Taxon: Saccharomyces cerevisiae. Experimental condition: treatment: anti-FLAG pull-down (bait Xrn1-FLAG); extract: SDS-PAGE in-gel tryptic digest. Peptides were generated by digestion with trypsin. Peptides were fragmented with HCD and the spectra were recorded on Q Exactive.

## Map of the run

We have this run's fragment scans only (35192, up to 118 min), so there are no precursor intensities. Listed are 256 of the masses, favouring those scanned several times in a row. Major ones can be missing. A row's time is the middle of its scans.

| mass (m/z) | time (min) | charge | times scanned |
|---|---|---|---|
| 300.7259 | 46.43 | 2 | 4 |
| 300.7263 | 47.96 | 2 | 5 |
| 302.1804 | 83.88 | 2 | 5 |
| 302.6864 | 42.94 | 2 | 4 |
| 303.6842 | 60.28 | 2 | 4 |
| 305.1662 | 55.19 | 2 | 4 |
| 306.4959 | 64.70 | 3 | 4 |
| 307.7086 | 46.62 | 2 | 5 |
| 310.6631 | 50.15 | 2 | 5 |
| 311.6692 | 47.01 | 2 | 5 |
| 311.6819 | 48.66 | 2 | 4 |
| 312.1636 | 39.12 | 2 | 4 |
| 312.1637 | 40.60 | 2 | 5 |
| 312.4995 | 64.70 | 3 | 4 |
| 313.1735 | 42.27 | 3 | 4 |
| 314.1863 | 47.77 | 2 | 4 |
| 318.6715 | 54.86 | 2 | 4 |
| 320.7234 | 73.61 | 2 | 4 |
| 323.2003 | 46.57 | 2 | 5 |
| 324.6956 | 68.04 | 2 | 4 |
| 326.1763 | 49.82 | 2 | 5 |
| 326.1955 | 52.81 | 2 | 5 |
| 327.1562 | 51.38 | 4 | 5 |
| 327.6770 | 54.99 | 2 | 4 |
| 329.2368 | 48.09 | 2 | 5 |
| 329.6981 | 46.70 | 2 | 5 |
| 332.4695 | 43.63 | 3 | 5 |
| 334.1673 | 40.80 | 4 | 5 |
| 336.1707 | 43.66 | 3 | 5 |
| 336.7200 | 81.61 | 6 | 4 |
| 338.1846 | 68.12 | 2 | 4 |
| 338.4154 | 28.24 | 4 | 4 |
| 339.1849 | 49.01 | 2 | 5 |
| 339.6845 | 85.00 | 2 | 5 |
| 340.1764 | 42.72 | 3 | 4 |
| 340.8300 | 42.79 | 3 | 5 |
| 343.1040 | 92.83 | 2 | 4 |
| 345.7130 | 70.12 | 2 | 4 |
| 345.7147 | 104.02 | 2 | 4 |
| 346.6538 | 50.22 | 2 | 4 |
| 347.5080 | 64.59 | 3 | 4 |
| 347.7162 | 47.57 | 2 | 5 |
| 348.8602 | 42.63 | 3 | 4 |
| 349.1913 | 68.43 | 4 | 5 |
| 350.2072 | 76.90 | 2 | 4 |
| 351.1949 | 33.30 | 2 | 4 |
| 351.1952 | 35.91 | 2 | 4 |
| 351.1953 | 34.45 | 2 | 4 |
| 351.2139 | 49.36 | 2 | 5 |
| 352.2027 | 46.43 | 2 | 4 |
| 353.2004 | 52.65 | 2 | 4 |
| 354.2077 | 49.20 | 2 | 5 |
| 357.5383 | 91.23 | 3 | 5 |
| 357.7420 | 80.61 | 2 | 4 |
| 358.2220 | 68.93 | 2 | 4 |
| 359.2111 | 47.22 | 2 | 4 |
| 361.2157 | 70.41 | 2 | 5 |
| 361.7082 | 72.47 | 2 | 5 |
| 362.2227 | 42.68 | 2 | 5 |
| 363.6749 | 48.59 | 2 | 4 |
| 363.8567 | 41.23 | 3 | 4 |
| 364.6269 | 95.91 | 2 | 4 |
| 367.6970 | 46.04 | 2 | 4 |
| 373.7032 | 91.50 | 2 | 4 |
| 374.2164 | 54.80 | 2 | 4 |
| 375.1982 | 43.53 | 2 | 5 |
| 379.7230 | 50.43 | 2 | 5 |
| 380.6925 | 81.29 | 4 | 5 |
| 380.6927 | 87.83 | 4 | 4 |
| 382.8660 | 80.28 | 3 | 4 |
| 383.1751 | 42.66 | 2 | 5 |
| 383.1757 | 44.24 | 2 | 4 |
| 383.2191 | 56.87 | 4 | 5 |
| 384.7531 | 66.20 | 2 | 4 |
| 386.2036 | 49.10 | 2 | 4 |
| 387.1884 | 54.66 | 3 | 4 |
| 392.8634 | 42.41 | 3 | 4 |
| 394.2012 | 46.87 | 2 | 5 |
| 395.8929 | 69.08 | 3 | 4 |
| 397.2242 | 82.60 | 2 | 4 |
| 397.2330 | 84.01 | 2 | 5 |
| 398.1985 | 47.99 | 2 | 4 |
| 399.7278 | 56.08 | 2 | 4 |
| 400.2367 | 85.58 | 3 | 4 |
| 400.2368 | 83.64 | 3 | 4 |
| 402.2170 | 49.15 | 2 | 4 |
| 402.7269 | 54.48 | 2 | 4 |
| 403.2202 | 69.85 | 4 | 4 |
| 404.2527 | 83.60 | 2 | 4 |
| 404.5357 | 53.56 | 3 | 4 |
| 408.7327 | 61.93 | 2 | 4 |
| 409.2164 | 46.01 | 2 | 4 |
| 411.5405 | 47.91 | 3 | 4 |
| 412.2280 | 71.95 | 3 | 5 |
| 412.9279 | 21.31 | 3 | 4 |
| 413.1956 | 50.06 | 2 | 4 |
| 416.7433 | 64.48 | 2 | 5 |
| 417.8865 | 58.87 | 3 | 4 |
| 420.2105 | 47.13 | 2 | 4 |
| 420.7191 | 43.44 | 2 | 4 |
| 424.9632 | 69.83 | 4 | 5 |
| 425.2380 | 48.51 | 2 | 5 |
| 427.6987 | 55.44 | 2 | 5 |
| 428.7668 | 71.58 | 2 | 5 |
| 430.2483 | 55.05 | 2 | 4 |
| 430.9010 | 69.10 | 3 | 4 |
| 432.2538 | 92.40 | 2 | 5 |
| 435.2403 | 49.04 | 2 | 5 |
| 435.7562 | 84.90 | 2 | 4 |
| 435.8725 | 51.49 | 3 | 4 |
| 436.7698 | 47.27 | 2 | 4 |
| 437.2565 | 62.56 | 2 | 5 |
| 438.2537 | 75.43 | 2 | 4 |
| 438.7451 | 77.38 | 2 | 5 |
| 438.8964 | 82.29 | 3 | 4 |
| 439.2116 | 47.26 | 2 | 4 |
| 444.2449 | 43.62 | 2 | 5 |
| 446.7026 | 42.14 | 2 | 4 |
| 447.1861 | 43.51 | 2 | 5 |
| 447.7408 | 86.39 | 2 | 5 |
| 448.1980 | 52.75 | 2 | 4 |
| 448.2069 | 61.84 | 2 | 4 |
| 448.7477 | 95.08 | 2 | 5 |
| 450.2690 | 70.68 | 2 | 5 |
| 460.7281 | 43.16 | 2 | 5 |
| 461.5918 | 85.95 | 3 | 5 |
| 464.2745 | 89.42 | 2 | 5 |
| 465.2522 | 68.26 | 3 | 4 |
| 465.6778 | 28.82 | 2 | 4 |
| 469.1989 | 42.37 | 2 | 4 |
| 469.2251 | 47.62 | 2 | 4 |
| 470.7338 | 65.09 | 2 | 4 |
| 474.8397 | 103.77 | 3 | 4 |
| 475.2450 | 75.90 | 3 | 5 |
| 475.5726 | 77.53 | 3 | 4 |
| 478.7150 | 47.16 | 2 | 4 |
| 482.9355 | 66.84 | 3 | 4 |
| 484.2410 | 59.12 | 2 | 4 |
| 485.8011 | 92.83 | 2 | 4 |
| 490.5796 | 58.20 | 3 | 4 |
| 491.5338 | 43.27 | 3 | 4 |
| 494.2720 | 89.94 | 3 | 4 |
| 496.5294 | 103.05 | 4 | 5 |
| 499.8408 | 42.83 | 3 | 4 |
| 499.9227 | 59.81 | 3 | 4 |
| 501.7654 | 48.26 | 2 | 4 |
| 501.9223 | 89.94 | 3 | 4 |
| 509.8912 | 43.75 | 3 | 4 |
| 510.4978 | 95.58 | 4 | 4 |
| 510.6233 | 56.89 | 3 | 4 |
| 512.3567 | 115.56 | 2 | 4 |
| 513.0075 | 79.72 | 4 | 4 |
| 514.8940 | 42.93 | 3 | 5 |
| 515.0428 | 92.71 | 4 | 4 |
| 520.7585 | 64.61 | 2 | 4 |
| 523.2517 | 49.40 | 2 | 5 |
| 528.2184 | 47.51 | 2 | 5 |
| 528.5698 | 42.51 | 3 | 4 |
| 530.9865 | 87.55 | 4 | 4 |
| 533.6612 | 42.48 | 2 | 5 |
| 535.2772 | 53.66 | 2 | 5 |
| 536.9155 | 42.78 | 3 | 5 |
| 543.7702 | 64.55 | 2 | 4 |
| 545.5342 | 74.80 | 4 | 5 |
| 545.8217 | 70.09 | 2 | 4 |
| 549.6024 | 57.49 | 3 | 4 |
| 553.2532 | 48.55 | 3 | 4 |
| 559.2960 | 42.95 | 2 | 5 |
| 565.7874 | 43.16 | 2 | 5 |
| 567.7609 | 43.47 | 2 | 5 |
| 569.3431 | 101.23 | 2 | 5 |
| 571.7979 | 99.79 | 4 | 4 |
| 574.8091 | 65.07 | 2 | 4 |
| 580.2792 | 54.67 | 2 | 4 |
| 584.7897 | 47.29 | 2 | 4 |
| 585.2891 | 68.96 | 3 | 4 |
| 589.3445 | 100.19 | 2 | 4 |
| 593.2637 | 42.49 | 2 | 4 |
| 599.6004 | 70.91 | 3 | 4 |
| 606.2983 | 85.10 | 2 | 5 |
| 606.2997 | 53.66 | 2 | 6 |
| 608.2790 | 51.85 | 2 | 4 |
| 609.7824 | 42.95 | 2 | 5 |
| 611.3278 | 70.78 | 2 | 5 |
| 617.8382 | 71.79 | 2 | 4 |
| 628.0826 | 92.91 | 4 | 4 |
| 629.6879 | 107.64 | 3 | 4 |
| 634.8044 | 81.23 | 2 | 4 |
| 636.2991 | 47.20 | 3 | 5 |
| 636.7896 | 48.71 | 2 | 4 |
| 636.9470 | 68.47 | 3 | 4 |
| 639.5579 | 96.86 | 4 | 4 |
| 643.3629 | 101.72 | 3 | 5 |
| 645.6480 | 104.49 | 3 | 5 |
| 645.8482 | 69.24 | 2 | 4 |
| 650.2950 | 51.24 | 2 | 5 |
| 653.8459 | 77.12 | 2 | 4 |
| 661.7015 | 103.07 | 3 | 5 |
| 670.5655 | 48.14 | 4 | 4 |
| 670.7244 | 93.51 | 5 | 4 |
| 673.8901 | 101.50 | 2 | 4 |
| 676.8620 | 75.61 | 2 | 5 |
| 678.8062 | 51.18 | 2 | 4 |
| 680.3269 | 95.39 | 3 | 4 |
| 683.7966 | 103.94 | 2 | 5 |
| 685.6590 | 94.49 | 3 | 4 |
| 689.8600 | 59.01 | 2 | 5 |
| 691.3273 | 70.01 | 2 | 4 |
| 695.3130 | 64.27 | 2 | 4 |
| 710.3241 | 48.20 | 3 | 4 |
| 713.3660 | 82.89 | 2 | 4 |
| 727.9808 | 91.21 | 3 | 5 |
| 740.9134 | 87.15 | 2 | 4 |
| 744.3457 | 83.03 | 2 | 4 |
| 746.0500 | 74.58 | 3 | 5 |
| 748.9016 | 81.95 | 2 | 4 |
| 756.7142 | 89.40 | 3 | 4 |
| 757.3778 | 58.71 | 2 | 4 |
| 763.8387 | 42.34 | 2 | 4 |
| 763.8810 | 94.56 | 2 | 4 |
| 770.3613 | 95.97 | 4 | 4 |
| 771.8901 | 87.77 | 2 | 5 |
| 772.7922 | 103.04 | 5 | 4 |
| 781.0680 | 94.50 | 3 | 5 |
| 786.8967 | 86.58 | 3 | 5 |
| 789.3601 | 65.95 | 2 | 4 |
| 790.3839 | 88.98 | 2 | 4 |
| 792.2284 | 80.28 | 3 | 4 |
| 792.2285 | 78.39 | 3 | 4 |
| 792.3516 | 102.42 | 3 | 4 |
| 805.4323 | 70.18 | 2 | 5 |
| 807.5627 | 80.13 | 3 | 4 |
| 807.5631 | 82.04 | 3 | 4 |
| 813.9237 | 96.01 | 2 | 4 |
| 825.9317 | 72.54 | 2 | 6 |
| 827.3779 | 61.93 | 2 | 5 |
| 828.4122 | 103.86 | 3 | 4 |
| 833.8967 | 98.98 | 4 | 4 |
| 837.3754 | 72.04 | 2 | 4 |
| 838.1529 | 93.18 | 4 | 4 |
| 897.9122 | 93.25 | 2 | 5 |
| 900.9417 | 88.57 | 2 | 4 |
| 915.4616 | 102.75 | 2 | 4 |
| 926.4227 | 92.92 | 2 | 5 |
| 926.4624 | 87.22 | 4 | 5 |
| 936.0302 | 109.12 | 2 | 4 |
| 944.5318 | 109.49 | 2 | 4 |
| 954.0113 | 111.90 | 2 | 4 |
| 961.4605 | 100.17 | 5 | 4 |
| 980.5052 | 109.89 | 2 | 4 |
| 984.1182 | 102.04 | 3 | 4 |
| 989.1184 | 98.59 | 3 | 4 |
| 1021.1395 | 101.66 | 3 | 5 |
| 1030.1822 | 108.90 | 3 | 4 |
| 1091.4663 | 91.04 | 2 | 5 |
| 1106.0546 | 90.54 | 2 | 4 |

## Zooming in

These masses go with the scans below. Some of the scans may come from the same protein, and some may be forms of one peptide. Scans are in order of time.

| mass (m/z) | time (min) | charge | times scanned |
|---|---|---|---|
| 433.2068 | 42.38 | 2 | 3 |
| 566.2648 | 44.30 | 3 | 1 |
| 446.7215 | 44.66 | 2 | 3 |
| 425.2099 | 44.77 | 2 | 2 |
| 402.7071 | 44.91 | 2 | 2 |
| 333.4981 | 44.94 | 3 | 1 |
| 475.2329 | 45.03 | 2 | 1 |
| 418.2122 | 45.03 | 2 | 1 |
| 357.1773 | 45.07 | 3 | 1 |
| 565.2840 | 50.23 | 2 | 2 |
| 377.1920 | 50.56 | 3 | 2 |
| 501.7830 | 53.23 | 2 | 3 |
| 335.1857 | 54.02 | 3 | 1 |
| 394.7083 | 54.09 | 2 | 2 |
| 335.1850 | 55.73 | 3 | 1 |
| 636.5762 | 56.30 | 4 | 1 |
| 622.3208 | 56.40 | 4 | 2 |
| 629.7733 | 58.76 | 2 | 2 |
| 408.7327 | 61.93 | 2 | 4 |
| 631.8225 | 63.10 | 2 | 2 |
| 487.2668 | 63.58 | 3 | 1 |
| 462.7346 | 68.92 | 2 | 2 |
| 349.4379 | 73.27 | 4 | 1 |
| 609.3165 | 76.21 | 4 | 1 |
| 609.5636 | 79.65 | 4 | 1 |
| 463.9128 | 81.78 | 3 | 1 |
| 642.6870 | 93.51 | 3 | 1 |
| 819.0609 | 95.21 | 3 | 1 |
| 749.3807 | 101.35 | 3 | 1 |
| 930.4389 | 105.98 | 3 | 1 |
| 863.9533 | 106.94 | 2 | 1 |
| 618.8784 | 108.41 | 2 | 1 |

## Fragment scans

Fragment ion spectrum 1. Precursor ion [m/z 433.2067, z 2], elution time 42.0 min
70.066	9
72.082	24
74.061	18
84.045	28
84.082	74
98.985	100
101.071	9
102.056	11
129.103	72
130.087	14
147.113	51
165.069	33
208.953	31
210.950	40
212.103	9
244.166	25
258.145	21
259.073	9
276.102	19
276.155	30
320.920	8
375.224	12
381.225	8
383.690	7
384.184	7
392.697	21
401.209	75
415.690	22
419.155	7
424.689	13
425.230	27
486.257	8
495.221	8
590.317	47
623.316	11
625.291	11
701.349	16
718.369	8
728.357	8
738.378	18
Fragment ions: 147.113 y1 | 276.155 y2 | 375.224 y3 | 590.317 y5 | 718.369 y6 | 276.102 b2 | 129.103 y1-H2O | 130.087 y1-NH3 | 258.145 y2-H2O | 486.257 y4-NH3 | 701.349 y6-NH3 | 212.103 b2-CH4SO | 259.073 b2-NH3 | 401.209 prec-CH4SO^2+ | 424.689 prec-NH3^2+ | 72.082 immonium V | 84.045 immonium E-H2O | 84.082 immonium K-NH3 | 101.071 immonium Q | 102.056 immonium E
Possible sequences: {"M(+15.99)QSQVEK": "secure"}
Protein: Deadenylation-dependent mRNA-decapping factor PAT1 (PAT1, P25644)
Further peaks fit a co-eluting peptide: KLEDHPK (2+, m/z 433.74): 244.166 y2 | 381.225 y3 | 623.316 b5 | 625.291 y5 | 738.378 y6

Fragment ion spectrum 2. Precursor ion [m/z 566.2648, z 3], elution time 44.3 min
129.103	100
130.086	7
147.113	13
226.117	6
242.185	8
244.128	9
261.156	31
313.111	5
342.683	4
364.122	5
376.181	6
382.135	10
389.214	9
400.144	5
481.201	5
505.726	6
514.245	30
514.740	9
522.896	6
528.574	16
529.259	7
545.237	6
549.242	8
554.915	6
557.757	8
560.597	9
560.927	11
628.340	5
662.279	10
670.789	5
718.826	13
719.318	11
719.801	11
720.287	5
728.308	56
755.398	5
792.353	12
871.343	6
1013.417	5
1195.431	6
Fragment ions: 147.113 y1 | 261.156 y2 | 871.343 y8 | 1013.417 y10 | 670.789 y13^2+ | 728.308 y14^2+ | 792.353 y15^2+ | 242.185 b2 | 342.683 b6^2+ | 755.398 b7 | 718.826 b14^2+ | 129.103 y1-H2O | 130.086 y1-NH3 | 244.128 y2-NH3 | 662.279 y13-NH3^2+ | 719.801 y14-NH3^2+ | 560.597 prec-NH3^3+ | 560.927 prec-NH3^3+ isotope
Possible sequences: {"LKDQQAAAGNSSQDNK plus a sodium ion in place of a proton (+21.982 Da), site not determined": "probable"}
Protein: Deadenylation-dependent mRNA-decapping factor PAT1 (PAT1, P25644)

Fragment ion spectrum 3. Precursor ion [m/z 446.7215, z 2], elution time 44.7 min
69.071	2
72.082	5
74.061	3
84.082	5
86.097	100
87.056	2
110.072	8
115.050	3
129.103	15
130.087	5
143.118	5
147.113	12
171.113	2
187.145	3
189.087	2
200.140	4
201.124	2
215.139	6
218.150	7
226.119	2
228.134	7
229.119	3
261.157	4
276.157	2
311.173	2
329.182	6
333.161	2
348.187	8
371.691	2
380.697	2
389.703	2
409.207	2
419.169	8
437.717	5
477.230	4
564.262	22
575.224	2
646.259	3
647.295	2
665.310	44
Fragment ions: 147.113 y1 | 261.157 y2 | 348.187 y3 | 477.230 y4 | 564.262 y5 | 665.310 y6 | 333.161 y6^2+ | 389.703 y7^2+ | 115.050 b2 | 228.134 b3 | 329.182 b4 | 129.103 y1-H2O | 130.087 y1-NH3 | 647.295 y6-H2O | 380.697 y7-H2O^2+ | 409.207 y8-H2O^2+ | 311.173 b4-H2O | 87.056 a2 | 200.140 a3 | 437.717 prec-H2O^2+ | 143.118 int GI-CO | 171.113 int GI | 187.145 int IT-CO | 189.087 int TS | 215.139 int IT | 74.061 immonium T | 84.082 immonium K-NH3 | 86.097 immonium L/I
Possible sequences: {"GGITSESNK": "secure"}
Protein: Deadenylation-dependent mRNA-decapping factor PAT1 (PAT1, P25644)

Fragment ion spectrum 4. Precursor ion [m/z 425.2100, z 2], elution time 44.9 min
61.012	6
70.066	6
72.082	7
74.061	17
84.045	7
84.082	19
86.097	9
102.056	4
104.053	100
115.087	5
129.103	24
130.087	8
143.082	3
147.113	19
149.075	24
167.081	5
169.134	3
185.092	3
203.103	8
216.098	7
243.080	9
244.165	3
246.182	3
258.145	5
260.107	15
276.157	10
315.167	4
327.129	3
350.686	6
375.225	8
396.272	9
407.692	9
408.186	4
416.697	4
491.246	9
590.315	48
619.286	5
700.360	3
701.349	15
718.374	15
Against scan 1, the neutral mass is about 15.99 Da lighter. Shared peaks include scan 1's y1, y2, y3, y5 and y6. Shifted by that mass: scan 1's b2 to 260.107.
Fragment ions: 147.113 y1 | 276.157 y2 | 375.225 y3 | 590.315 y5 | 718.374 y6 | 260.107 b2 | 129.103 y1-H2O | 130.087 y1-NH3 | 258.145 y2-H2O | 700.360 y6-H2O | 701.349 y6-NH3 | 350.686 y6-H2O^2+ | 243.080 b2-NH3 | 416.697 prec-NH3^2+ | 216.098 int QS | 315.167 int SQV | 72.082 immonium V | 84.045 immonium E-H2O | 84.082 immonium K-NH3 | 102.056 immonium E | 104.053 immonium M
Possible sequences: {"MQSQVEK": "secure"}
Protein: Deadenylation-dependent mRNA-decapping factor PAT1 (PAT1, P25644)

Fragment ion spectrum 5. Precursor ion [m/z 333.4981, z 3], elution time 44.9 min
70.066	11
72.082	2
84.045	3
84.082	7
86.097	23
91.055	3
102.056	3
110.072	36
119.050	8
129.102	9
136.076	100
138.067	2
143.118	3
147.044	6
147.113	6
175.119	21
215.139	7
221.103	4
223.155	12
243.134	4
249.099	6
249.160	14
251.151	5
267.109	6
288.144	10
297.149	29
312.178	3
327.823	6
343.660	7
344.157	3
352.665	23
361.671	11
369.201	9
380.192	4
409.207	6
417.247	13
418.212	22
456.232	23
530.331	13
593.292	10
Fragment ions: 175.119 y1 | 312.178 y2 | 369.201 y3 | 456.232 y4 | 593.292 y5 | 297.149 y5^2+ | 361.671 y6^2+ | 418.212 y7^2+ | 344.157 b6^2+ | 288.144 y5-H2O^2+ | 352.665 y6-H2O^2+ | 409.207 y7-H2O^2+ | 249.160 a2 | 327.823 prec-NH3^3+ | 215.139 int LE-CO | 243.134 int LE | 249.099 int EH-H2O | 267.109 int EH | 380.192 int LEH | 84.045 immonium E-H2O | 86.097 immonium L/I | 102.056 immonium E | 110.072 immonium H | 136.076 immonium Y
Possible sequences: {"YLEHSGHR": "secure"}
Protein: Deadenylation-dependent mRNA-decapping factor PAT1 (PAT1, P25644)

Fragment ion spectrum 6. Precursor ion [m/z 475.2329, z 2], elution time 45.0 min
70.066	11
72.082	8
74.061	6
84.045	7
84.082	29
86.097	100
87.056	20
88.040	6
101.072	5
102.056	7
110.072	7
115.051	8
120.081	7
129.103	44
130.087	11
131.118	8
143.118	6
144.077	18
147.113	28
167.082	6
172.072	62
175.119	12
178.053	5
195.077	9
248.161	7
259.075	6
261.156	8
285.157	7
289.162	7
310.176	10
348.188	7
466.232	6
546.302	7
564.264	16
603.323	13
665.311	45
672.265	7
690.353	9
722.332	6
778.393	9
Compared with scan 3, the neutral mass is about 57.02 Da heavier. Shared peaks include scan 3's y1, y2, y3, y5 and y6. Shifted by that mass: scan 3's b2 to 172.072, b3 to 285.157.
Fragment ions: 147.113 y1 | 261.156 y2 | 348.188 y3 | 564.264 y5 | 665.311 y6 | 778.393 y7 | 115.051 b1 | 172.072 b2 | 285.157 b3 | 129.103 y1-H2O | 130.087 y1-NH3 | 87.056 a1 | 144.077 a2 | 466.232 prec-H2O^2+ | 74.061 immonium T | 84.045 immonium E-H2O | 84.082 immonium K-NH3 | 86.097 immonium L/I | 102.056 immonium E
Possible sequences: {"(+57.02)-GGITSESNK": "probable"}
Protein: Deadenylation-dependent mRNA-decapping factor PAT1 (PAT1, P25644)

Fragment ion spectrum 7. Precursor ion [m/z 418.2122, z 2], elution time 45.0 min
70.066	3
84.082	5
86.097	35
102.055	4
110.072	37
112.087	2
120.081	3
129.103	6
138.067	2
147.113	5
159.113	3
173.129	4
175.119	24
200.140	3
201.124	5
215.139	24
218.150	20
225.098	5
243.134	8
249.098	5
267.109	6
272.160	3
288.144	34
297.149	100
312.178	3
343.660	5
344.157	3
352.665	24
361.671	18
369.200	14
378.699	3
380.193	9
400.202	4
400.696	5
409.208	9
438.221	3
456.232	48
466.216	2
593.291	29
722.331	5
Compared with scan 5, this peptide measures about 163.06 Da lighter. The peaks in common include scan 5's y1, y2, y3, y4, y5, y5^2+ and y6^2+.
Fragment ions: 175.119 y1 | 312.178 y2 | 369.200 y3 | 456.232 y4 | 593.291 y5 | 297.149 y5^2+ | 722.331 y6 | 361.671 y6^2+ | 243.134 b2 | 380.193 b3 | 438.221 y4-H2O | 288.144 y5-H2O^2+ | 352.665 y6-H2O^2+ | 215.139 a2 | 409.208 prec-H2O^2+ | 225.098 int HS | 249.098 int EH-H2O | 267.109 int EH | 86.097 immonium L/I | 102.055 immonium E | 110.072 immonium H | 112.087 immonium R-NH3
Possible sequences: {"LEHSGHR": "secure"}
Protein: Deadenylation-dependent mRNA-decapping factor PAT1 (PAT1, P25644)

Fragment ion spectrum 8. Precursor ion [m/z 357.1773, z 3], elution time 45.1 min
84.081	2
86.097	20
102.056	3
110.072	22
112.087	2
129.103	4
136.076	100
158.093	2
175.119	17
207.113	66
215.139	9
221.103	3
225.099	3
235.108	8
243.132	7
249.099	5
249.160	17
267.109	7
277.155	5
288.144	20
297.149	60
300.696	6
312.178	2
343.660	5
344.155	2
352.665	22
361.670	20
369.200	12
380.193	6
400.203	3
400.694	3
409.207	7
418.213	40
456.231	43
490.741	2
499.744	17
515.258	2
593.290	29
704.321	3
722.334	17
Compared with scan 5, the neutral mass is about 71.04 Da heavier. Shared peaks include scan 5's y1, y2, y3, y4, y5, y5^2+, y6^2+ and y7^2+.
Fragment ions: 175.119 y1 | 312.178 y2 | 369.200 y3 | 456.231 y4 | 593.290 y5 | 297.149 y5^2+ | 722.334 y6 | 361.670 y6^2+ | 418.213 y7^2+ | 499.744 y8^2+ | 235.108 b2 | 158.093 y1-NH3 | 288.144 y5-H2O^2+ | 704.321 y6-H2O | 352.665 y6-H2O^2+ | 409.207 y7-H2O^2+ | 490.741 y8-H2O^2+ | 207.113 a2 | 215.139 int LE-CO | 225.099 int HS | 243.132 int LE | 249.099 int EH-H2O | 249.160 int YL-CO | 267.109 int EH | 277.155 int YL | 380.193 int LEH | 86.097 immonium L/I | 102.056 immonium E | 110.072 immonium H | 112.087 immonium R-NH3 | 136.076 immonium Y
Possible sequences: {"AYLEHSGHR": "secure"}
Protein: Deadenylation-dependent mRNA-decapping factor PAT1 (PAT1, P25644)

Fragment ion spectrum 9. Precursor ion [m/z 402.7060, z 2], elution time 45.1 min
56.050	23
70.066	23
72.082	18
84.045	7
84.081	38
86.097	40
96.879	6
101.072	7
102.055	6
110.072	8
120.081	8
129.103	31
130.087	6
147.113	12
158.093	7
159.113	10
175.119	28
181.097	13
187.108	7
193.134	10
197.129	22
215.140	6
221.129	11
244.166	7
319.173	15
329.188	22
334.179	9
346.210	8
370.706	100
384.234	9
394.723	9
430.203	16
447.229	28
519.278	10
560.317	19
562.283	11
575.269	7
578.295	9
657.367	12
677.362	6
Fragment ions: 175.119 y1 | 319.173 y3 | 447.229 y4 | 560.317 y5 | 657.367 y6 | 329.188 y6^2+ | 158.093 y1-NH3 | 430.203 y4-NH3 | 181.097 b2-CH4SO | 370.706 prec-CH4SO^2+ | 70.066 immonium P | 84.045 immonium Q-NH3 | 86.097 immonium L/I | 101.072 immonium Q
Possible sequences: {"M(+15.99)PLQSGR": "secure"}
Protein: Deadenylation-dependent mRNA-decapping factor PAT1 (PAT1, P25644)

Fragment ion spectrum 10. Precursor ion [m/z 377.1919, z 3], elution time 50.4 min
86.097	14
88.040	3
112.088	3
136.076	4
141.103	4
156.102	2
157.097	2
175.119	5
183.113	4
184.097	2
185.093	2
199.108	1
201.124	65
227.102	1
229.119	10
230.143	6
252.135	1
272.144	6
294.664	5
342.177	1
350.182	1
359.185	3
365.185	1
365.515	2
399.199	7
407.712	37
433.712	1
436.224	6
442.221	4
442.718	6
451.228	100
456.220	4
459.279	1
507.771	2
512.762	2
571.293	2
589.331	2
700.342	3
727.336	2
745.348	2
Fragment ions: 175.119 y1 | 459.279 y3 | 230.143 y3^2+ | 294.664 y4^2+ | 359.185 y5^2+ | 407.712 y6^2+ | 272.144 y6^3+ | 451.228 y7^2+ | 507.771 y8^2+ | 229.119 b2 | 571.293 y4-NH3 | 700.342 y5-NH3 | 350.182 y5-H2O^2+ | 399.199 y6-NH3^2+ | 442.221 y7-H2O^2+ | 442.718 y7-NH3^2+ | 88.040 a1 | 201.124 a2 | 157.097 int SP-CO | 185.093 int SP | 199.108 int PE-CO | 227.102 int PE | 86.097 immonium L/I | 112.088 immonium R-NH3
Possible sequences: {"DLSPEEQRR": "secure"}
Protein: Deadenylation-dependent mRNA-decapping factor PAT1 (PAT1, P25644)

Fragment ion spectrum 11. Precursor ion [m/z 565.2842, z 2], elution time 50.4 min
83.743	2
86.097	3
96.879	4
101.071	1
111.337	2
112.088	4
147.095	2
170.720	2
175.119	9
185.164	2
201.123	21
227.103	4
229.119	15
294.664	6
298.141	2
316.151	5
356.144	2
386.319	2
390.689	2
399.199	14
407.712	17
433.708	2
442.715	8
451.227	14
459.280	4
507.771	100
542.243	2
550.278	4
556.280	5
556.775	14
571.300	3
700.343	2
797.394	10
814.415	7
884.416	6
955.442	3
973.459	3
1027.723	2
The same neutral mass as scan 10, at another charge and at about the same time. Shared peaks include scan 10's b2, y1, y3, y4^2+, y6^2+, y7^2+ and y8^2+.
Fragment ions: 175.119 y1 | 459.280 y3 | 294.664 y4^2+ | 814.415 y6 | 407.712 y6^2+ | 451.227 y7^2+ | 507.771 y8^2+ | 229.119 b2 | 316.151 b3 | 542.243 b5 | 955.442 b8 | 571.300 y4-NH3 | 700.343 y5-NH3 | 797.394 y6-NH3 | 399.199 y6-NH3^2+ | 884.416 y7-NH3 | 442.715 y7-NH3^2+ | 298.141 b3-H2O | 201.123 a2 | 556.280 prec-H2O^2+ | 556.775 prec-NH3^2+ | 227.103 int PE | 356.144 int PEE | 86.097 immonium L/I | 101.071 immonium Q | 112.088 immonium R-NH3
Possible sequences: {"DLSPEEQRR": "secure"}
Protein: Deadenylation-dependent mRNA-decapping factor PAT1 (PAT1, P25644)

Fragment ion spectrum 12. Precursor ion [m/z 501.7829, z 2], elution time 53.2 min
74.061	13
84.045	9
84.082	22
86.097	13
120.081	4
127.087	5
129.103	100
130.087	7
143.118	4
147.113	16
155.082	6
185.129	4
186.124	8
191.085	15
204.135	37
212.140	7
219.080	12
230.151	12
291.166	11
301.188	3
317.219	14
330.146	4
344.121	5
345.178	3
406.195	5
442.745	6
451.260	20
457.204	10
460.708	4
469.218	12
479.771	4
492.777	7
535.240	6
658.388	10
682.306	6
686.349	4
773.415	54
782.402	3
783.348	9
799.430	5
Fragment ions: 147.113 y1 | 204.135 y2 | 317.219 y3 | 658.388 y6 | 773.415 y7 | 451.260 y8^2+ | 230.151 b2 | 345.178 b3 | 686.349 b6 | 799.430 b7 | 129.103 y1-H2O | 130.087 y1-NH3 | 186.124 y2-H2O | 442.745 y8-NH3^2+ | 212.140 b2-H2O | 782.402 b7-NH3 | 74.061 a1 | 492.777 prec-H2O^2+ | 344.121 int DNN | 457.204 int DNNL | 84.082 immonium K-NH3 | 86.097 immonium L/I
Possible sequences: {"TKDNNLLGK": "secure"}
Protein: Heat shock protein SSA2 (SSA2, P10592) (or a close relative)

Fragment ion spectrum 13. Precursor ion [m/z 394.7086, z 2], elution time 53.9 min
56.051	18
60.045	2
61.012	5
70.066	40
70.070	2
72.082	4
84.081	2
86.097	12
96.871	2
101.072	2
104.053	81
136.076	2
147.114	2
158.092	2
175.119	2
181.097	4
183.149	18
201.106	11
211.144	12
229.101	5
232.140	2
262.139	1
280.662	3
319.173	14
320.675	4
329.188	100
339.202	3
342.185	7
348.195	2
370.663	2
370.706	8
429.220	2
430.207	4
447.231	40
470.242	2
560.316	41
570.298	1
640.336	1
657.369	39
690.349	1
Against scan 9, the neutral mass is about 15.99 Da lighter. Recurring here: that scan's y1, y3, y4, y5, y6 and y6^2+.
Fragment ions: 175.119 y1 | 232.140 y2 | 319.173 y3 | 447.231 y4 | 560.316 y5 | 280.662 y5^2+ | 657.369 y6 | 329.188 y6^2+ | 229.101 b2 | 342.185 b3 | 470.242 b4 | 158.092 y1-NH3 | 429.220 y4-H2O | 430.207 y4-NH3 | 640.336 y6-NH3 | 320.675 y6-NH3^2+ | 201.106 a2 | 183.149 int PL-CO | 211.144 int PL | 339.202 int PLQ | 60.045 immonium S | 70.066 immonium P | 86.097 immonium L/I | 101.072 immonium Q | 104.053 immonium M
Possible sequences: {"MPLQSGR": "secure"}
Protein: Deadenylation-dependent mRNA-decapping factor PAT1 (PAT1, P25644)

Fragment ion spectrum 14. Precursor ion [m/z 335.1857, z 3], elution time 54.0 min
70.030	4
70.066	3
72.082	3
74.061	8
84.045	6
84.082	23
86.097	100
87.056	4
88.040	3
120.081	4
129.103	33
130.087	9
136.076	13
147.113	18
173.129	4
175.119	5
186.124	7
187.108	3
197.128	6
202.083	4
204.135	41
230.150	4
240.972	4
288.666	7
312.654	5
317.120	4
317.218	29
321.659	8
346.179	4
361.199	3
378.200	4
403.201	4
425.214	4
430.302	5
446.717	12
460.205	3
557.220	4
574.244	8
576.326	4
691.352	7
Relative to scan 12, the neutral mass is about 0.98 Da heavier. The peaks in common include that scan's b2, y1, y2 and y3.
Fragment ions: 147.113 y1 | 74.061 y1^2+ | 204.135 y2 | 317.218 y3 | 430.302 y4 | 230.150 b2 | 460.205 b4 | 574.244 b5 | 129.103 y1-H2O | 130.087 y1-NH3 | 186.124 y2-H2O | 187.108 y2-NH3 | 557.220 b5-NH3 | 84.082 immonium K-NH3 | 86.097 immonium L/I | 87.056 immonium N | 88.040 immonium D
Possible sequences: {"TKDN(+0.98)NLLGK": "probable", "TKDNN(+0.98)LLGK": "outside chance"}
Same sequence; the site is what is uncertain.
Protein: Heat shock protein SSA2 (SSA2, P10592) (or a close relative)

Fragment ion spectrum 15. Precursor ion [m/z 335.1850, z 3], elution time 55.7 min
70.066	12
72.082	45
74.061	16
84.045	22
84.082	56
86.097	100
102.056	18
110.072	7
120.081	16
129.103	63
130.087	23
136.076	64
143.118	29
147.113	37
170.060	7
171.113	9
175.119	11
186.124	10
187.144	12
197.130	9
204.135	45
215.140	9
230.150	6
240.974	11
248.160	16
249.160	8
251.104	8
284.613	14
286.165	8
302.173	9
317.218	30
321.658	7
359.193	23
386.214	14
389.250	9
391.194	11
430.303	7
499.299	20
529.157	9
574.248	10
Same precursor as scan 14, but 2 min later. A modification may sit on another residue here, which would move the fragments between the two sites. Shared peaks include that scan's b2, b5, y1, y1^2+, y2, y3 and y4.
Fragment ions: 147.113 y1 | 74.061 y1^2+ | 204.135 y2 | 317.218 y3 | 430.303 y4 | 230.150 b2 | 574.248 b5 | 129.103 y1-H2O | 130.087 y1-NH3 | 186.124 y2-H2O | 84.082 immonium K-NH3 | 86.097 immonium L/I
Possible sequences: {"TKDNN(+0.98)LLGK": "uncertain", "TKDN(+0.98)NLLGK": "uncertain"}
Same sequence; the site is what is uncertain.
Protein: Heat shock protein SSA2 (SSA2, P10592) (or a close relative)

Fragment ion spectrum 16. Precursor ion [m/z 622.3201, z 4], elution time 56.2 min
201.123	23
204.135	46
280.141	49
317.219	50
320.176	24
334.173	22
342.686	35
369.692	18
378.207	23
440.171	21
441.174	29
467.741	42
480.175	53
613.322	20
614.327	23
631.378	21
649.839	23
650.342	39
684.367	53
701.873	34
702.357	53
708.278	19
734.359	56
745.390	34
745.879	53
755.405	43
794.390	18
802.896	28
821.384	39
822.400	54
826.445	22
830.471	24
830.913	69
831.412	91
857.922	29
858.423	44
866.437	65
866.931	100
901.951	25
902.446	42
Fragment ions: 204.135 y2 | 317.219 y3 | 631.378 y6 | 830.471 y8 | 701.873 y13^2+ | 745.390 y14^2+ | 830.913 y16^2+ | 866.437 y17^2+ | 901.951 y18^2+ | 684.367 b6 | 342.686 b6^2+ | 755.405 b7 | 378.207 b7^2+ | 826.445 b8 | 649.839 y12-NH3^2+ | 822.400 y16-NH3^2+ | 857.922 y17-NH3^2+ | 334.173 b6-NH3^2+ | 369.692 b7-NH3^2+ | 201.123 int TV | 831.412 y16^2+ isotope | 858.423 y17-NH3^2+ isotope | 866.931 y17^2+ isotope | 902.446 y18^2+ isotope
Possible sequences: {"LKDQQAAAGNSSQDNKQANTVLGK": "probable"}
Protein: Deadenylation-dependent mRNA-decapping factor PAT1 (PAT1, P25644)

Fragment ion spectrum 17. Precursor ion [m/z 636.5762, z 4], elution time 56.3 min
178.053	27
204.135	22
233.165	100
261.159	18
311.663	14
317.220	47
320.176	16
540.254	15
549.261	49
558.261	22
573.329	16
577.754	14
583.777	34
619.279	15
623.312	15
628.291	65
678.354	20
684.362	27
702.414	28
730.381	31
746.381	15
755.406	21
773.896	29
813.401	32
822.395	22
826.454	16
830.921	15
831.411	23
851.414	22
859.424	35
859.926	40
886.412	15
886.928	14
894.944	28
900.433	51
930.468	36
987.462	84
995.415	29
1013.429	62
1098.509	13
Fragment ions: 204.135 y2 | 317.220 y3 | 702.414 y7 | 730.381 y13^2+ | 773.896 y14^2+ | 830.921 y15^2+ | 859.424 y16^2+ | 894.944 y17^2+ | 930.468 y18^2+ | 684.362 b6 | 755.406 b7 | 826.454 b8 | 678.354 y12-NH3^2+ | 822.395 y15-NH3^2+ | 859.926 y16^2+ isotope
Possible sequences: {"LKDQQAAAGNSSQDNK(+57.02)QANTVLGK": "outside chance", "LKDQQAAAGNSSQD(+57.02)NKQANTVLGK": "outside chance"}
Same sequence; the site is what is uncertain.
Protein: Deadenylation-dependent mRNA-decapping factor PAT1 (PAT1, P25644), if the peptide is right

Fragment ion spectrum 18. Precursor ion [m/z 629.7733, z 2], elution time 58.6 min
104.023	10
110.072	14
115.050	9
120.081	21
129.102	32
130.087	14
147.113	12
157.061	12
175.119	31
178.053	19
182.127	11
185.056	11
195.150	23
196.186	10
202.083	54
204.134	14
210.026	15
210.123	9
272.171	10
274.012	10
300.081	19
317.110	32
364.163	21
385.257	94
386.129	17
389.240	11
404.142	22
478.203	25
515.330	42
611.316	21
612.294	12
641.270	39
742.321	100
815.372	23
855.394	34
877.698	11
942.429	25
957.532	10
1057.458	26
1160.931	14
Fragment ions: 147.113 y1 | 204.134 y2 | 364.163 y3 | 478.203 y4 | 641.270 y5 | 742.321 y6 | 855.394 y7 | 942.429 y8 | 1057.458 y9 | 202.083 b2 | 317.110 b3 | 404.142 b4 | 129.102 y1-H2O | 130.087 y1-NH3 | 185.056 b2-NH3 | 300.081 b3-NH3 | 386.129 b4-H2O
Possible sequences: {"SNDSLTYNC(+57.02)GK": "secure"}
Protein: mRNA-decapping enzyme subunit 1 (DCP1, Q12517)

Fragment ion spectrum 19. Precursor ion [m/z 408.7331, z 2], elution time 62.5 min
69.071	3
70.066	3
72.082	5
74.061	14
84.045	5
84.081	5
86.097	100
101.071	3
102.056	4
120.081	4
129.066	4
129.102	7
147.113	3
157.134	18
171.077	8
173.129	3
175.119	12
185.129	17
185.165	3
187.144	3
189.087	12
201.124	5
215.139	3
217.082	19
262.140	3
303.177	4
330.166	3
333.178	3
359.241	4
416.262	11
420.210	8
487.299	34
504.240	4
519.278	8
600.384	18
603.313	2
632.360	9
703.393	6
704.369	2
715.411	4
Fragment ions: 175.119 y1 | 303.177 y2 | 416.262 y3 | 487.299 y4 | 600.384 y5 | 715.411 y6 | 217.082 b2 | 330.166 b3 | 74.061 a1 | 189.087 a2 | 157.134 int IA-CO | 185.129 int IA | 84.045 immonium Q-NH3 | 86.097 immonium L/I | 101.071 immonium Q
Possible sequences: {"TDIALQR": "secure"}
Protein: Deadenylation-dependent mRNA-decapping factor PAT1 (PAT1, P25644)

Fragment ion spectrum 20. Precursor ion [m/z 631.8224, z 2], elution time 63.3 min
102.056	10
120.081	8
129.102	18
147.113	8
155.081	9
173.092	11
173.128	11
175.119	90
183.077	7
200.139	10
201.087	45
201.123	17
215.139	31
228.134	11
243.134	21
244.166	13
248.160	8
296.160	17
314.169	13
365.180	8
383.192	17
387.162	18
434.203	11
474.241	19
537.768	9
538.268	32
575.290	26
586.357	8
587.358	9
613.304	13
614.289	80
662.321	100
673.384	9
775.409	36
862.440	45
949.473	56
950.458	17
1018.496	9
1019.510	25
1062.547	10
Fragment ions: 175.119 y1 | 474.241 y4 | 575.290 y5 | 662.321 y6 | 775.409 y7 | 862.440 y8 | 949.473 y9 | 1062.547 y10 | 201.087 b2 | 314.169 b3 | 183.077 b2-H2O | 296.160 b3-H2O | 383.192 b4-H2O | 102.056 a1 | 173.092 a2 | 173.128 int LS-CO | 201.123 int LS
Possible sequences: {"EALSSISTGNQR": "secure"}
Protein: rDNA transcriptional regulator POL5 (POL5, P39985)

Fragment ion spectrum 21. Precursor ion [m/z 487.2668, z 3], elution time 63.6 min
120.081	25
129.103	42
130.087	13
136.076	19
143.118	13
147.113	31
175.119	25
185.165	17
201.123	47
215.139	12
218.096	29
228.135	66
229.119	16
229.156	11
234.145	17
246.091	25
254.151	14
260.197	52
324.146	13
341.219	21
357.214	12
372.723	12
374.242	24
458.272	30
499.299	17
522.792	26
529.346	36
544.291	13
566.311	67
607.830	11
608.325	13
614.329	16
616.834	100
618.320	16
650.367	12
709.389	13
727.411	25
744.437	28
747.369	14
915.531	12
Compared with scan 3, the neutral mass is about 567.35 Da heavier. Recurring here: scan 3's b3. Moved by the same mass, divided by the ion's charge: that scan's y3 to 915.531 (y8 here), y6^2+ to 616.834 (y11^2+ here).
Fragment ions: 175.119 y1 | 529.346 y5 | 915.531 y8 | 458.272 y8^2+ | 522.792 y9^2+ | 566.311 y10^2+ | 616.834 y11^2+ | 228.135 b3 | 608.325 y11-NH3^2+
Possible sequences: {"GGITSESNK(+57.02)GLIAR": "favoured"}
Protein: Deadenylation-dependent mRNA-decapping factor PAT1 (PAT1, P25644), if the peptide is right

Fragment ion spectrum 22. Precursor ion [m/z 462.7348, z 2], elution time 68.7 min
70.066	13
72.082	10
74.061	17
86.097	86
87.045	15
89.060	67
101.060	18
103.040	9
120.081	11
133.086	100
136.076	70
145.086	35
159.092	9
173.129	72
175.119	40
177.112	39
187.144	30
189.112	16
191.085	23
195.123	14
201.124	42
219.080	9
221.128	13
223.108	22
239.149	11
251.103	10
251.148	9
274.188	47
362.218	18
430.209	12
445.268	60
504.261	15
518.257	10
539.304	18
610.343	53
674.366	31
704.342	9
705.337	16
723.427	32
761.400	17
Fragment ions: 175.119 y1 | 504.261 y4 | 674.366 y6 | 761.400 y7 | 251.103 b2 | 223.108 a2 | 70.066 immonium P | 74.061 immonium T | 86.097 immonium L/I | 136.076 immonium Y
Possible sequences: {"YSGLMTPR": "secure"}
Protein: Deadenylation-dependent mRNA-decapping factor PAT1 (PAT1, P25644)

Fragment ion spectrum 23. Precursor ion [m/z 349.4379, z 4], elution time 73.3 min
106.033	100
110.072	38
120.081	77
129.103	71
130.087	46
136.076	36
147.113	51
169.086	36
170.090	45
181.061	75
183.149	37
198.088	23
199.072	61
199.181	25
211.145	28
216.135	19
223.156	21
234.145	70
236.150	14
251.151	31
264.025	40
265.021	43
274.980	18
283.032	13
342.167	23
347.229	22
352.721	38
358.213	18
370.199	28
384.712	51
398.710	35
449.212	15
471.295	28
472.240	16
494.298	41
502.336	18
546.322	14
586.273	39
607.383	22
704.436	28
Fragment ions: no ion series assigned
Possible sequences: unknown

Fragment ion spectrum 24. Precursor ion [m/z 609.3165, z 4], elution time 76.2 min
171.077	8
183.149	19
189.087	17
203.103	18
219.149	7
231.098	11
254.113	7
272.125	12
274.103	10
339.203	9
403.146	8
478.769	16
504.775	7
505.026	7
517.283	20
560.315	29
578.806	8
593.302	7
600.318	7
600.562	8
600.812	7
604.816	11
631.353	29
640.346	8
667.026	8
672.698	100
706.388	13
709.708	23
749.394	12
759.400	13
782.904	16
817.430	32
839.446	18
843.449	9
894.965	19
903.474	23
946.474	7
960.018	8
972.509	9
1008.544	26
Fragment ions: 593.302 y5 | 706.388 y6 | 843.449 y7 | 478.769 y8^2+ | 604.816 y10^2+ | 782.904 y13^2+ | 839.446 y14^2+ | 903.474 y15^2+ | 960.018 y16^2+ | 640.346 y16^3+ | 1008.544 y17^2+ | 672.698 y17^3+ | 749.394 y19^3+ | 189.087 b2 | 894.965 y15-NH3^2+ | 171.077 b2-H2O | 272.125 b3-H2O | 203.103 int TT | 231.098 int TE | 339.203 int PIQ
Possible sequences: {"STTEPIQLNNKHDLHLRPGTY": "secure"}
Protein: Transposon Ty1-DR6 Gag polyprotein (TY1A-DR6, P0CX70) (or a close relative)

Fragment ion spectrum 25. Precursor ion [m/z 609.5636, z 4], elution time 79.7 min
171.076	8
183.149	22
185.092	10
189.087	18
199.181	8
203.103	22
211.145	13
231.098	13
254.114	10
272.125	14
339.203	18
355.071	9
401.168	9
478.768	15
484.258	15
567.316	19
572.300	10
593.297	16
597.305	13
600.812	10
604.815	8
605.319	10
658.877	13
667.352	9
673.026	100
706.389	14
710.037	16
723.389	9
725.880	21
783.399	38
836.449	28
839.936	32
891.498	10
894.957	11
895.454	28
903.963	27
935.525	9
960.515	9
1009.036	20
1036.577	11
Relative to scan 24, the neutral mass is about 0.99 Da heavier. Recurring here: scan 24's b2, y5, y6, y8^2+ and y10^2+. Moved by the same mass, divided by the ion's charge: scan 24's y13^2+ to 783.399, y14^2+ to 839.936, y15^2+ to 903.963, y16^2+ to 960.515, y17^2+ to 1009.036.
Fragment ions: 593.297 y5 | 706.389 y6 | 478.768 y8^2+ | 604.815 y10^2+ | 725.880 y12^2+ | 484.258 y12^3+ | 783.399 y13^2+ | 839.936 y14^2+ | 903.963 y15^2+ | 960.515 y16^2+ | 1009.036 y17^2+ | 673.026 y17^3+ | 189.087 b2 | 894.957 y15-H2O^2+ | 895.454 y15-NH3^2+ | 171.076 b2-H2O | 272.125 b3-H2O | 401.168 b4-H2O | 605.319 b11-H2O^2+ | 183.149 int PI-CO | 185.092 int TT-H2O | 203.103 int TT | 211.145 int PI | 231.098 int TE | 339.203 int PIQ | 567.316 int PIQLN(+0.98)
Possible sequences: {"STTEPIQLN(+0.98)NKHDLHLRPGTY": "probable", "STTEPIQLNN(+0.98)KHDLHLRPGTY": "outside chance"}
Same sequence; the site is what is uncertain.
Protein: Transposon Ty1-DR6 Gag polyprotein (TY1A-DR6, P0CX70) (or a close relative)

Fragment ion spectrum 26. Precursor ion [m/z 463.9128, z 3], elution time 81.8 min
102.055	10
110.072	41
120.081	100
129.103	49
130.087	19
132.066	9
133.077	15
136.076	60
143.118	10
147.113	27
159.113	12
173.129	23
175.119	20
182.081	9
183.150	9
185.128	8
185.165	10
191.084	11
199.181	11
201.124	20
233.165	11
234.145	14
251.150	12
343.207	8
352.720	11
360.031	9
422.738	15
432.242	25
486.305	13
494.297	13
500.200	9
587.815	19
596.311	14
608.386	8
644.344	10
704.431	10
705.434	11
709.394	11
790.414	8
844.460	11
Fragment ions: 147.113 y1 | 486.305 y4 | 844.460 y7 | 422.738 y7^2+ | 129.103 y1-H2O | 130.087 y1-NH3 | 120.081 immonium F
Possible sequences: {"N(+0.98)GM(+15.99)LIPNFPNKK": "uncertain"}
Protein: Protein NAM8 (NAM8, Q00539), if the peptide is right

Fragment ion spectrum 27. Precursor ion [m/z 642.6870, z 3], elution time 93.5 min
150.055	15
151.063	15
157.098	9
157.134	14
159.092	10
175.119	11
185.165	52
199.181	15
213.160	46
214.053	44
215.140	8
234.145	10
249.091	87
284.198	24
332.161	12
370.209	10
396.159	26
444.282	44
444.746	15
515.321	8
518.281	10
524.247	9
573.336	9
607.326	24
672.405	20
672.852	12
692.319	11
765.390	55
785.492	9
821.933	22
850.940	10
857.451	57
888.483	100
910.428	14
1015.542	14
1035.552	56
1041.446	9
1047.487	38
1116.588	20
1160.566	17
Fragment ions: 175.119 y1 | 910.428 y7 | 1047.487 y8 | 524.247 y8^2+ | 1160.566 y9 | 672.852 y11^2+ | 765.390 y13^2+ | 821.933 y14^2+ | 857.451 y15^2+ | 213.160 b2 | 284.198 b3 | 573.336 b11^2+ | 185.165 a2 | 370.209 int AIGQ
Possible sequences: {"VLAIGQALIHENYTVER": "secure"}
Protein: Carbamoyl phosphate synthase arginine-specific large chain (CPA2, P03965)

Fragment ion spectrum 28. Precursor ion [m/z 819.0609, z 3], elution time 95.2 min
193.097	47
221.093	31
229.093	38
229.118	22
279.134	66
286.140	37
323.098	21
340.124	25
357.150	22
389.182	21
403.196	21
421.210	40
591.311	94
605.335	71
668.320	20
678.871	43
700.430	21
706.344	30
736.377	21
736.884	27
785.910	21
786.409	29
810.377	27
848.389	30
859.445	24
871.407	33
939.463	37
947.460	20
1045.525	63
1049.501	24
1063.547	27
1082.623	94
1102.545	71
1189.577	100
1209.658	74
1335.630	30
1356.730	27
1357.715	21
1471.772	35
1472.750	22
Fragment ions: 700.430 y7 | 1209.658 y12 | 605.335 y12^2+ | 1356.730 y13 | 678.871 y13^2+ | 1471.772 y14 | 736.377 y14^2+ | 785.910 y15^2+ | 859.445 y16^2+ | 939.463 y17^2+ | 1049.501 y19^2+ | 229.093 b2 | 357.150 b3 | 340.124 b3-NH3 | 736.884 y14^2+ isotope | 786.409 y15^2+ isotope
Possible sequences: {"NNQGYC(+57.02)FVDFPSSTHAANALLK via the M+1 peak": "probable"}
Protein: Protein NAM8 (NAM8, Q00539)

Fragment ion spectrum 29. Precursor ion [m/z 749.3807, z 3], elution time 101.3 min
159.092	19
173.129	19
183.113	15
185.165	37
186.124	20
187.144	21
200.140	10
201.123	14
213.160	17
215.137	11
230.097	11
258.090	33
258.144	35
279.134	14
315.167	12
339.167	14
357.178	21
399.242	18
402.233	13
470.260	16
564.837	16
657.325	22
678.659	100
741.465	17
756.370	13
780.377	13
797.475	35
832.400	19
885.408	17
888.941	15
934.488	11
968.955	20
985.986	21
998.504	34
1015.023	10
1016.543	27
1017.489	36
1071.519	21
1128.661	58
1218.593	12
Fragment ions: 1071.519 y10 | 1218.593 y11 | 832.400 y15^2+ | 888.941 y16^2+ | 968.955 y17^2+ | 1017.489 y18^2+ | 678.659 y18^3+ | 213.160 b2 | 185.165 a2 | 258.144 int GSI | 315.167 int SIN
Possible sequences: {"LVPC(+57.02)LNAM(+15.99)LFGPHGSINFDK": "probable"}
Protein: rDNA transcriptional regulator POL5 (POL5, P39985)

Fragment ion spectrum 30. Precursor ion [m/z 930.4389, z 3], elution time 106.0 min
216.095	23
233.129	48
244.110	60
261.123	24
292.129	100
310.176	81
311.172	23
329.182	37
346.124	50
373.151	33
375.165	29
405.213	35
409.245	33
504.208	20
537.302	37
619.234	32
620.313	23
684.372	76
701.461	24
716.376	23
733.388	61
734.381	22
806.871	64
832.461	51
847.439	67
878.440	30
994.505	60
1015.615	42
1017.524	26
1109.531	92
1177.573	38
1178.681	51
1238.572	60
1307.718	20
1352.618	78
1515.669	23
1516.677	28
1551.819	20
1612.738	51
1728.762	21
Fragment ions: 310.176 y2 | 409.245 y3 | 537.302 y4 | 684.372 y5 | 847.439 y6 | 994.505 y7 | 1109.531 y8 | 1238.572 y9 | 1352.618 y10 | 1515.669 y11 | 1612.738 y12 | 806.871 y12^2+ | 292.129 b2 | 405.213 b3 | 733.388 b6 | 832.461 b7 | 1177.573 b10 | 233.129 int PY-CO | 261.123 int PY | 311.172 int QLS-H2O | 329.182 int QLS | 346.124 int TED | 375.165 int PYN | 504.208 int PYNE | 619.234 int PYNED | 1516.677 y11 isotope
Possible sequences: {"YQLSQIVTEDPYNEDFYFQVYK": "secure"}
Protein: Deadenylation-dependent mRNA-decapping factor PAT1 (PAT1, P25644)

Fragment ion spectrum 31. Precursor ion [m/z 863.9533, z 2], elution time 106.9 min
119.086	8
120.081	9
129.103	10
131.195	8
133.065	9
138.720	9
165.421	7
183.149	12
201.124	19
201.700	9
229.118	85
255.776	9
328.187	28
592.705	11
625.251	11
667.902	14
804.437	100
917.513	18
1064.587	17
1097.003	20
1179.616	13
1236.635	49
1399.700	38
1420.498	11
Fragment ions: 804.437 y7 | 917.513 y8 | 1064.587 y9 | 1179.616 y10 | 1236.635 y11 | 1399.700 y12 | 229.118 b2 | 328.187 b3 | 201.124 a2 | 120.081 immonium F
Possible sequences: {"VEVYGDFLPTNFLGR": "probable"}
Protein: Alpha-1,3/1,6-mannosyltransferase ALG2 (ALG2, P43636)

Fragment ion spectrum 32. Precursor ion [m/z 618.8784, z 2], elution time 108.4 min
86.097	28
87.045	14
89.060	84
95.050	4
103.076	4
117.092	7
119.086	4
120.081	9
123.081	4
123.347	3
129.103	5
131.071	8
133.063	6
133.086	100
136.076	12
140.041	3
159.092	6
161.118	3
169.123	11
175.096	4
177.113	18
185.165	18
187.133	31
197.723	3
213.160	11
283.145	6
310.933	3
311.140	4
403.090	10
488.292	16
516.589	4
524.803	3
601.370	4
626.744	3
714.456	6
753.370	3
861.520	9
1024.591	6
Fragment ions: 488.292 y4 | 601.370 y5 | 714.456 y6 | 861.520 y7 | 1024.591 y8 | 213.160 b2 | 129.103 y1-H2O | 185.165 a2 | 86.097 immonium L/I | 120.081 immonium F | 136.076 immonium Y
Possible sequences: {"LVYFIIPMLK": "secure"}
Protein: rDNA transcriptional regulator POL5 (POL5, P39985)

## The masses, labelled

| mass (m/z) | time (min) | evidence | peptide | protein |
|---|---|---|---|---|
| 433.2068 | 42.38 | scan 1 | M(+15.99)QSQVEK | PAT1 |
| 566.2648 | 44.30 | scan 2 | LKDQQAAAGNSSQDNK plus a sodium ion in place of a proton (+21.982 Da), site not determined | PAT1 |
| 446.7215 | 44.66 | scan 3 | GGITSESNK | PAT1 |
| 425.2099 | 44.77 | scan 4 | MQSQVEK | PAT1 |
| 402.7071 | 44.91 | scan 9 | M(+15.99)PLQSGR | PAT1 |
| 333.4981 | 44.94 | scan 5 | YLEHSGHR | PAT1 |
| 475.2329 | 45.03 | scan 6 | (+57.02)-GGITSESNK | PAT1 |
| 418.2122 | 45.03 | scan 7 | LEHSGHR | PAT1 |
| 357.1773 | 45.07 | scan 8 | AYLEHSGHR | PAT1 |
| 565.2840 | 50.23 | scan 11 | DLSPEEQRR | PAT1 |
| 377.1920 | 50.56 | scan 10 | DLSPEEQRR | PAT1 |
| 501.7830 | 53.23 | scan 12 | TKDNNLLGK | SSA2 (or a close relative) |
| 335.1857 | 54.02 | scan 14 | TKDN(+0.98)NLLGK (site uncertain) | SSA2 (or a close relative) |
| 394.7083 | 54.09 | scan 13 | MPLQSGR | PAT1 |
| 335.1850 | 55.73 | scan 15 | TKDNN(+0.98)LLGK (site uncertain) | SSA2 (or a close relative) |
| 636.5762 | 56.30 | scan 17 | LKDQQAAAGNSSQDNK(+57.02)QANTVLGK (only a guess) | PAT1, if the peptide is right |
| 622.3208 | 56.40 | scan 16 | LKDQQAAAGNSSQDNKQANTVLGK | PAT1 |
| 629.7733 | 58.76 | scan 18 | SNDSLTYNC(+57.02)GK | DCP1 |
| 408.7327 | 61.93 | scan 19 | TDIALQR | PAT1 |
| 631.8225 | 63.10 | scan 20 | EALSSISTGNQR | POL5 |
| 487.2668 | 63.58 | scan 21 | GGITSESNK(+57.02)GLIAR (uncertain) | PAT1, if the peptide is right |
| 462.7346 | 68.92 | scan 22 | YSGLMTPR | PAT1 |
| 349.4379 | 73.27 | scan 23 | unlabelled | - |
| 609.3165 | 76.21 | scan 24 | STTEPIQLNNKHDLHLRPGTY | TY1A-DR6 (or a close relative) |
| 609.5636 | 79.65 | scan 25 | STTEPIQLN(+0.98)NKHDLHLRPGTY (site uncertain) | TY1A-DR6 (or a close relative) |
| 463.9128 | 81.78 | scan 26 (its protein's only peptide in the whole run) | N(+0.98)GM(+15.99)LIPNFPNKK (only a guess) | NAM8, if the peptide is right (rests on one peptide) |
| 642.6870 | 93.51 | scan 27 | VLAIGQALIHENYTVER | CPA2 |
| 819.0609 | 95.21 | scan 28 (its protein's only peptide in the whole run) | NNQGYC(+57.02)FVDFPSSTHAANALLK via the M+1 peak | NAM8 (rests on one peptide) |
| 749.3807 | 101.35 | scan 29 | LVPC(+57.02)LNAM(+15.99)LFGPHGSINFDK | POL5 |
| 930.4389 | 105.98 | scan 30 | YQLSQIVTEDPYNEDFYFQVYK | PAT1 |
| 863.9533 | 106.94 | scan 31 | VEVYGDFLPTNFLGR | ALG2 |
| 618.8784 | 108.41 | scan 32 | LVYFIIPMLK | POL5 |

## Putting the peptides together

- Scans 1, 2, 3, 4, 5, 6, 7, 8, 9, 10, 11, 13, 16, 19, 22 and 30: 12 peptides of Deadenylation-dependent mRNA-decapping factor PAT1 (PAT1, P25644). These scans cover residues 242-248, 253-261, 275-282, 290-311, 316-324, 330-338, 346-359 and 371-394 of its 796 residues. Scans 17 and 21 may belong here too.
- Scans 20, 29 and 32: 3 peptides of rDNA transcriptional regulator POL5 (POL5, P39985). These scans cover residues 415-434, 822-833 and 884-893 of its 1022 residues.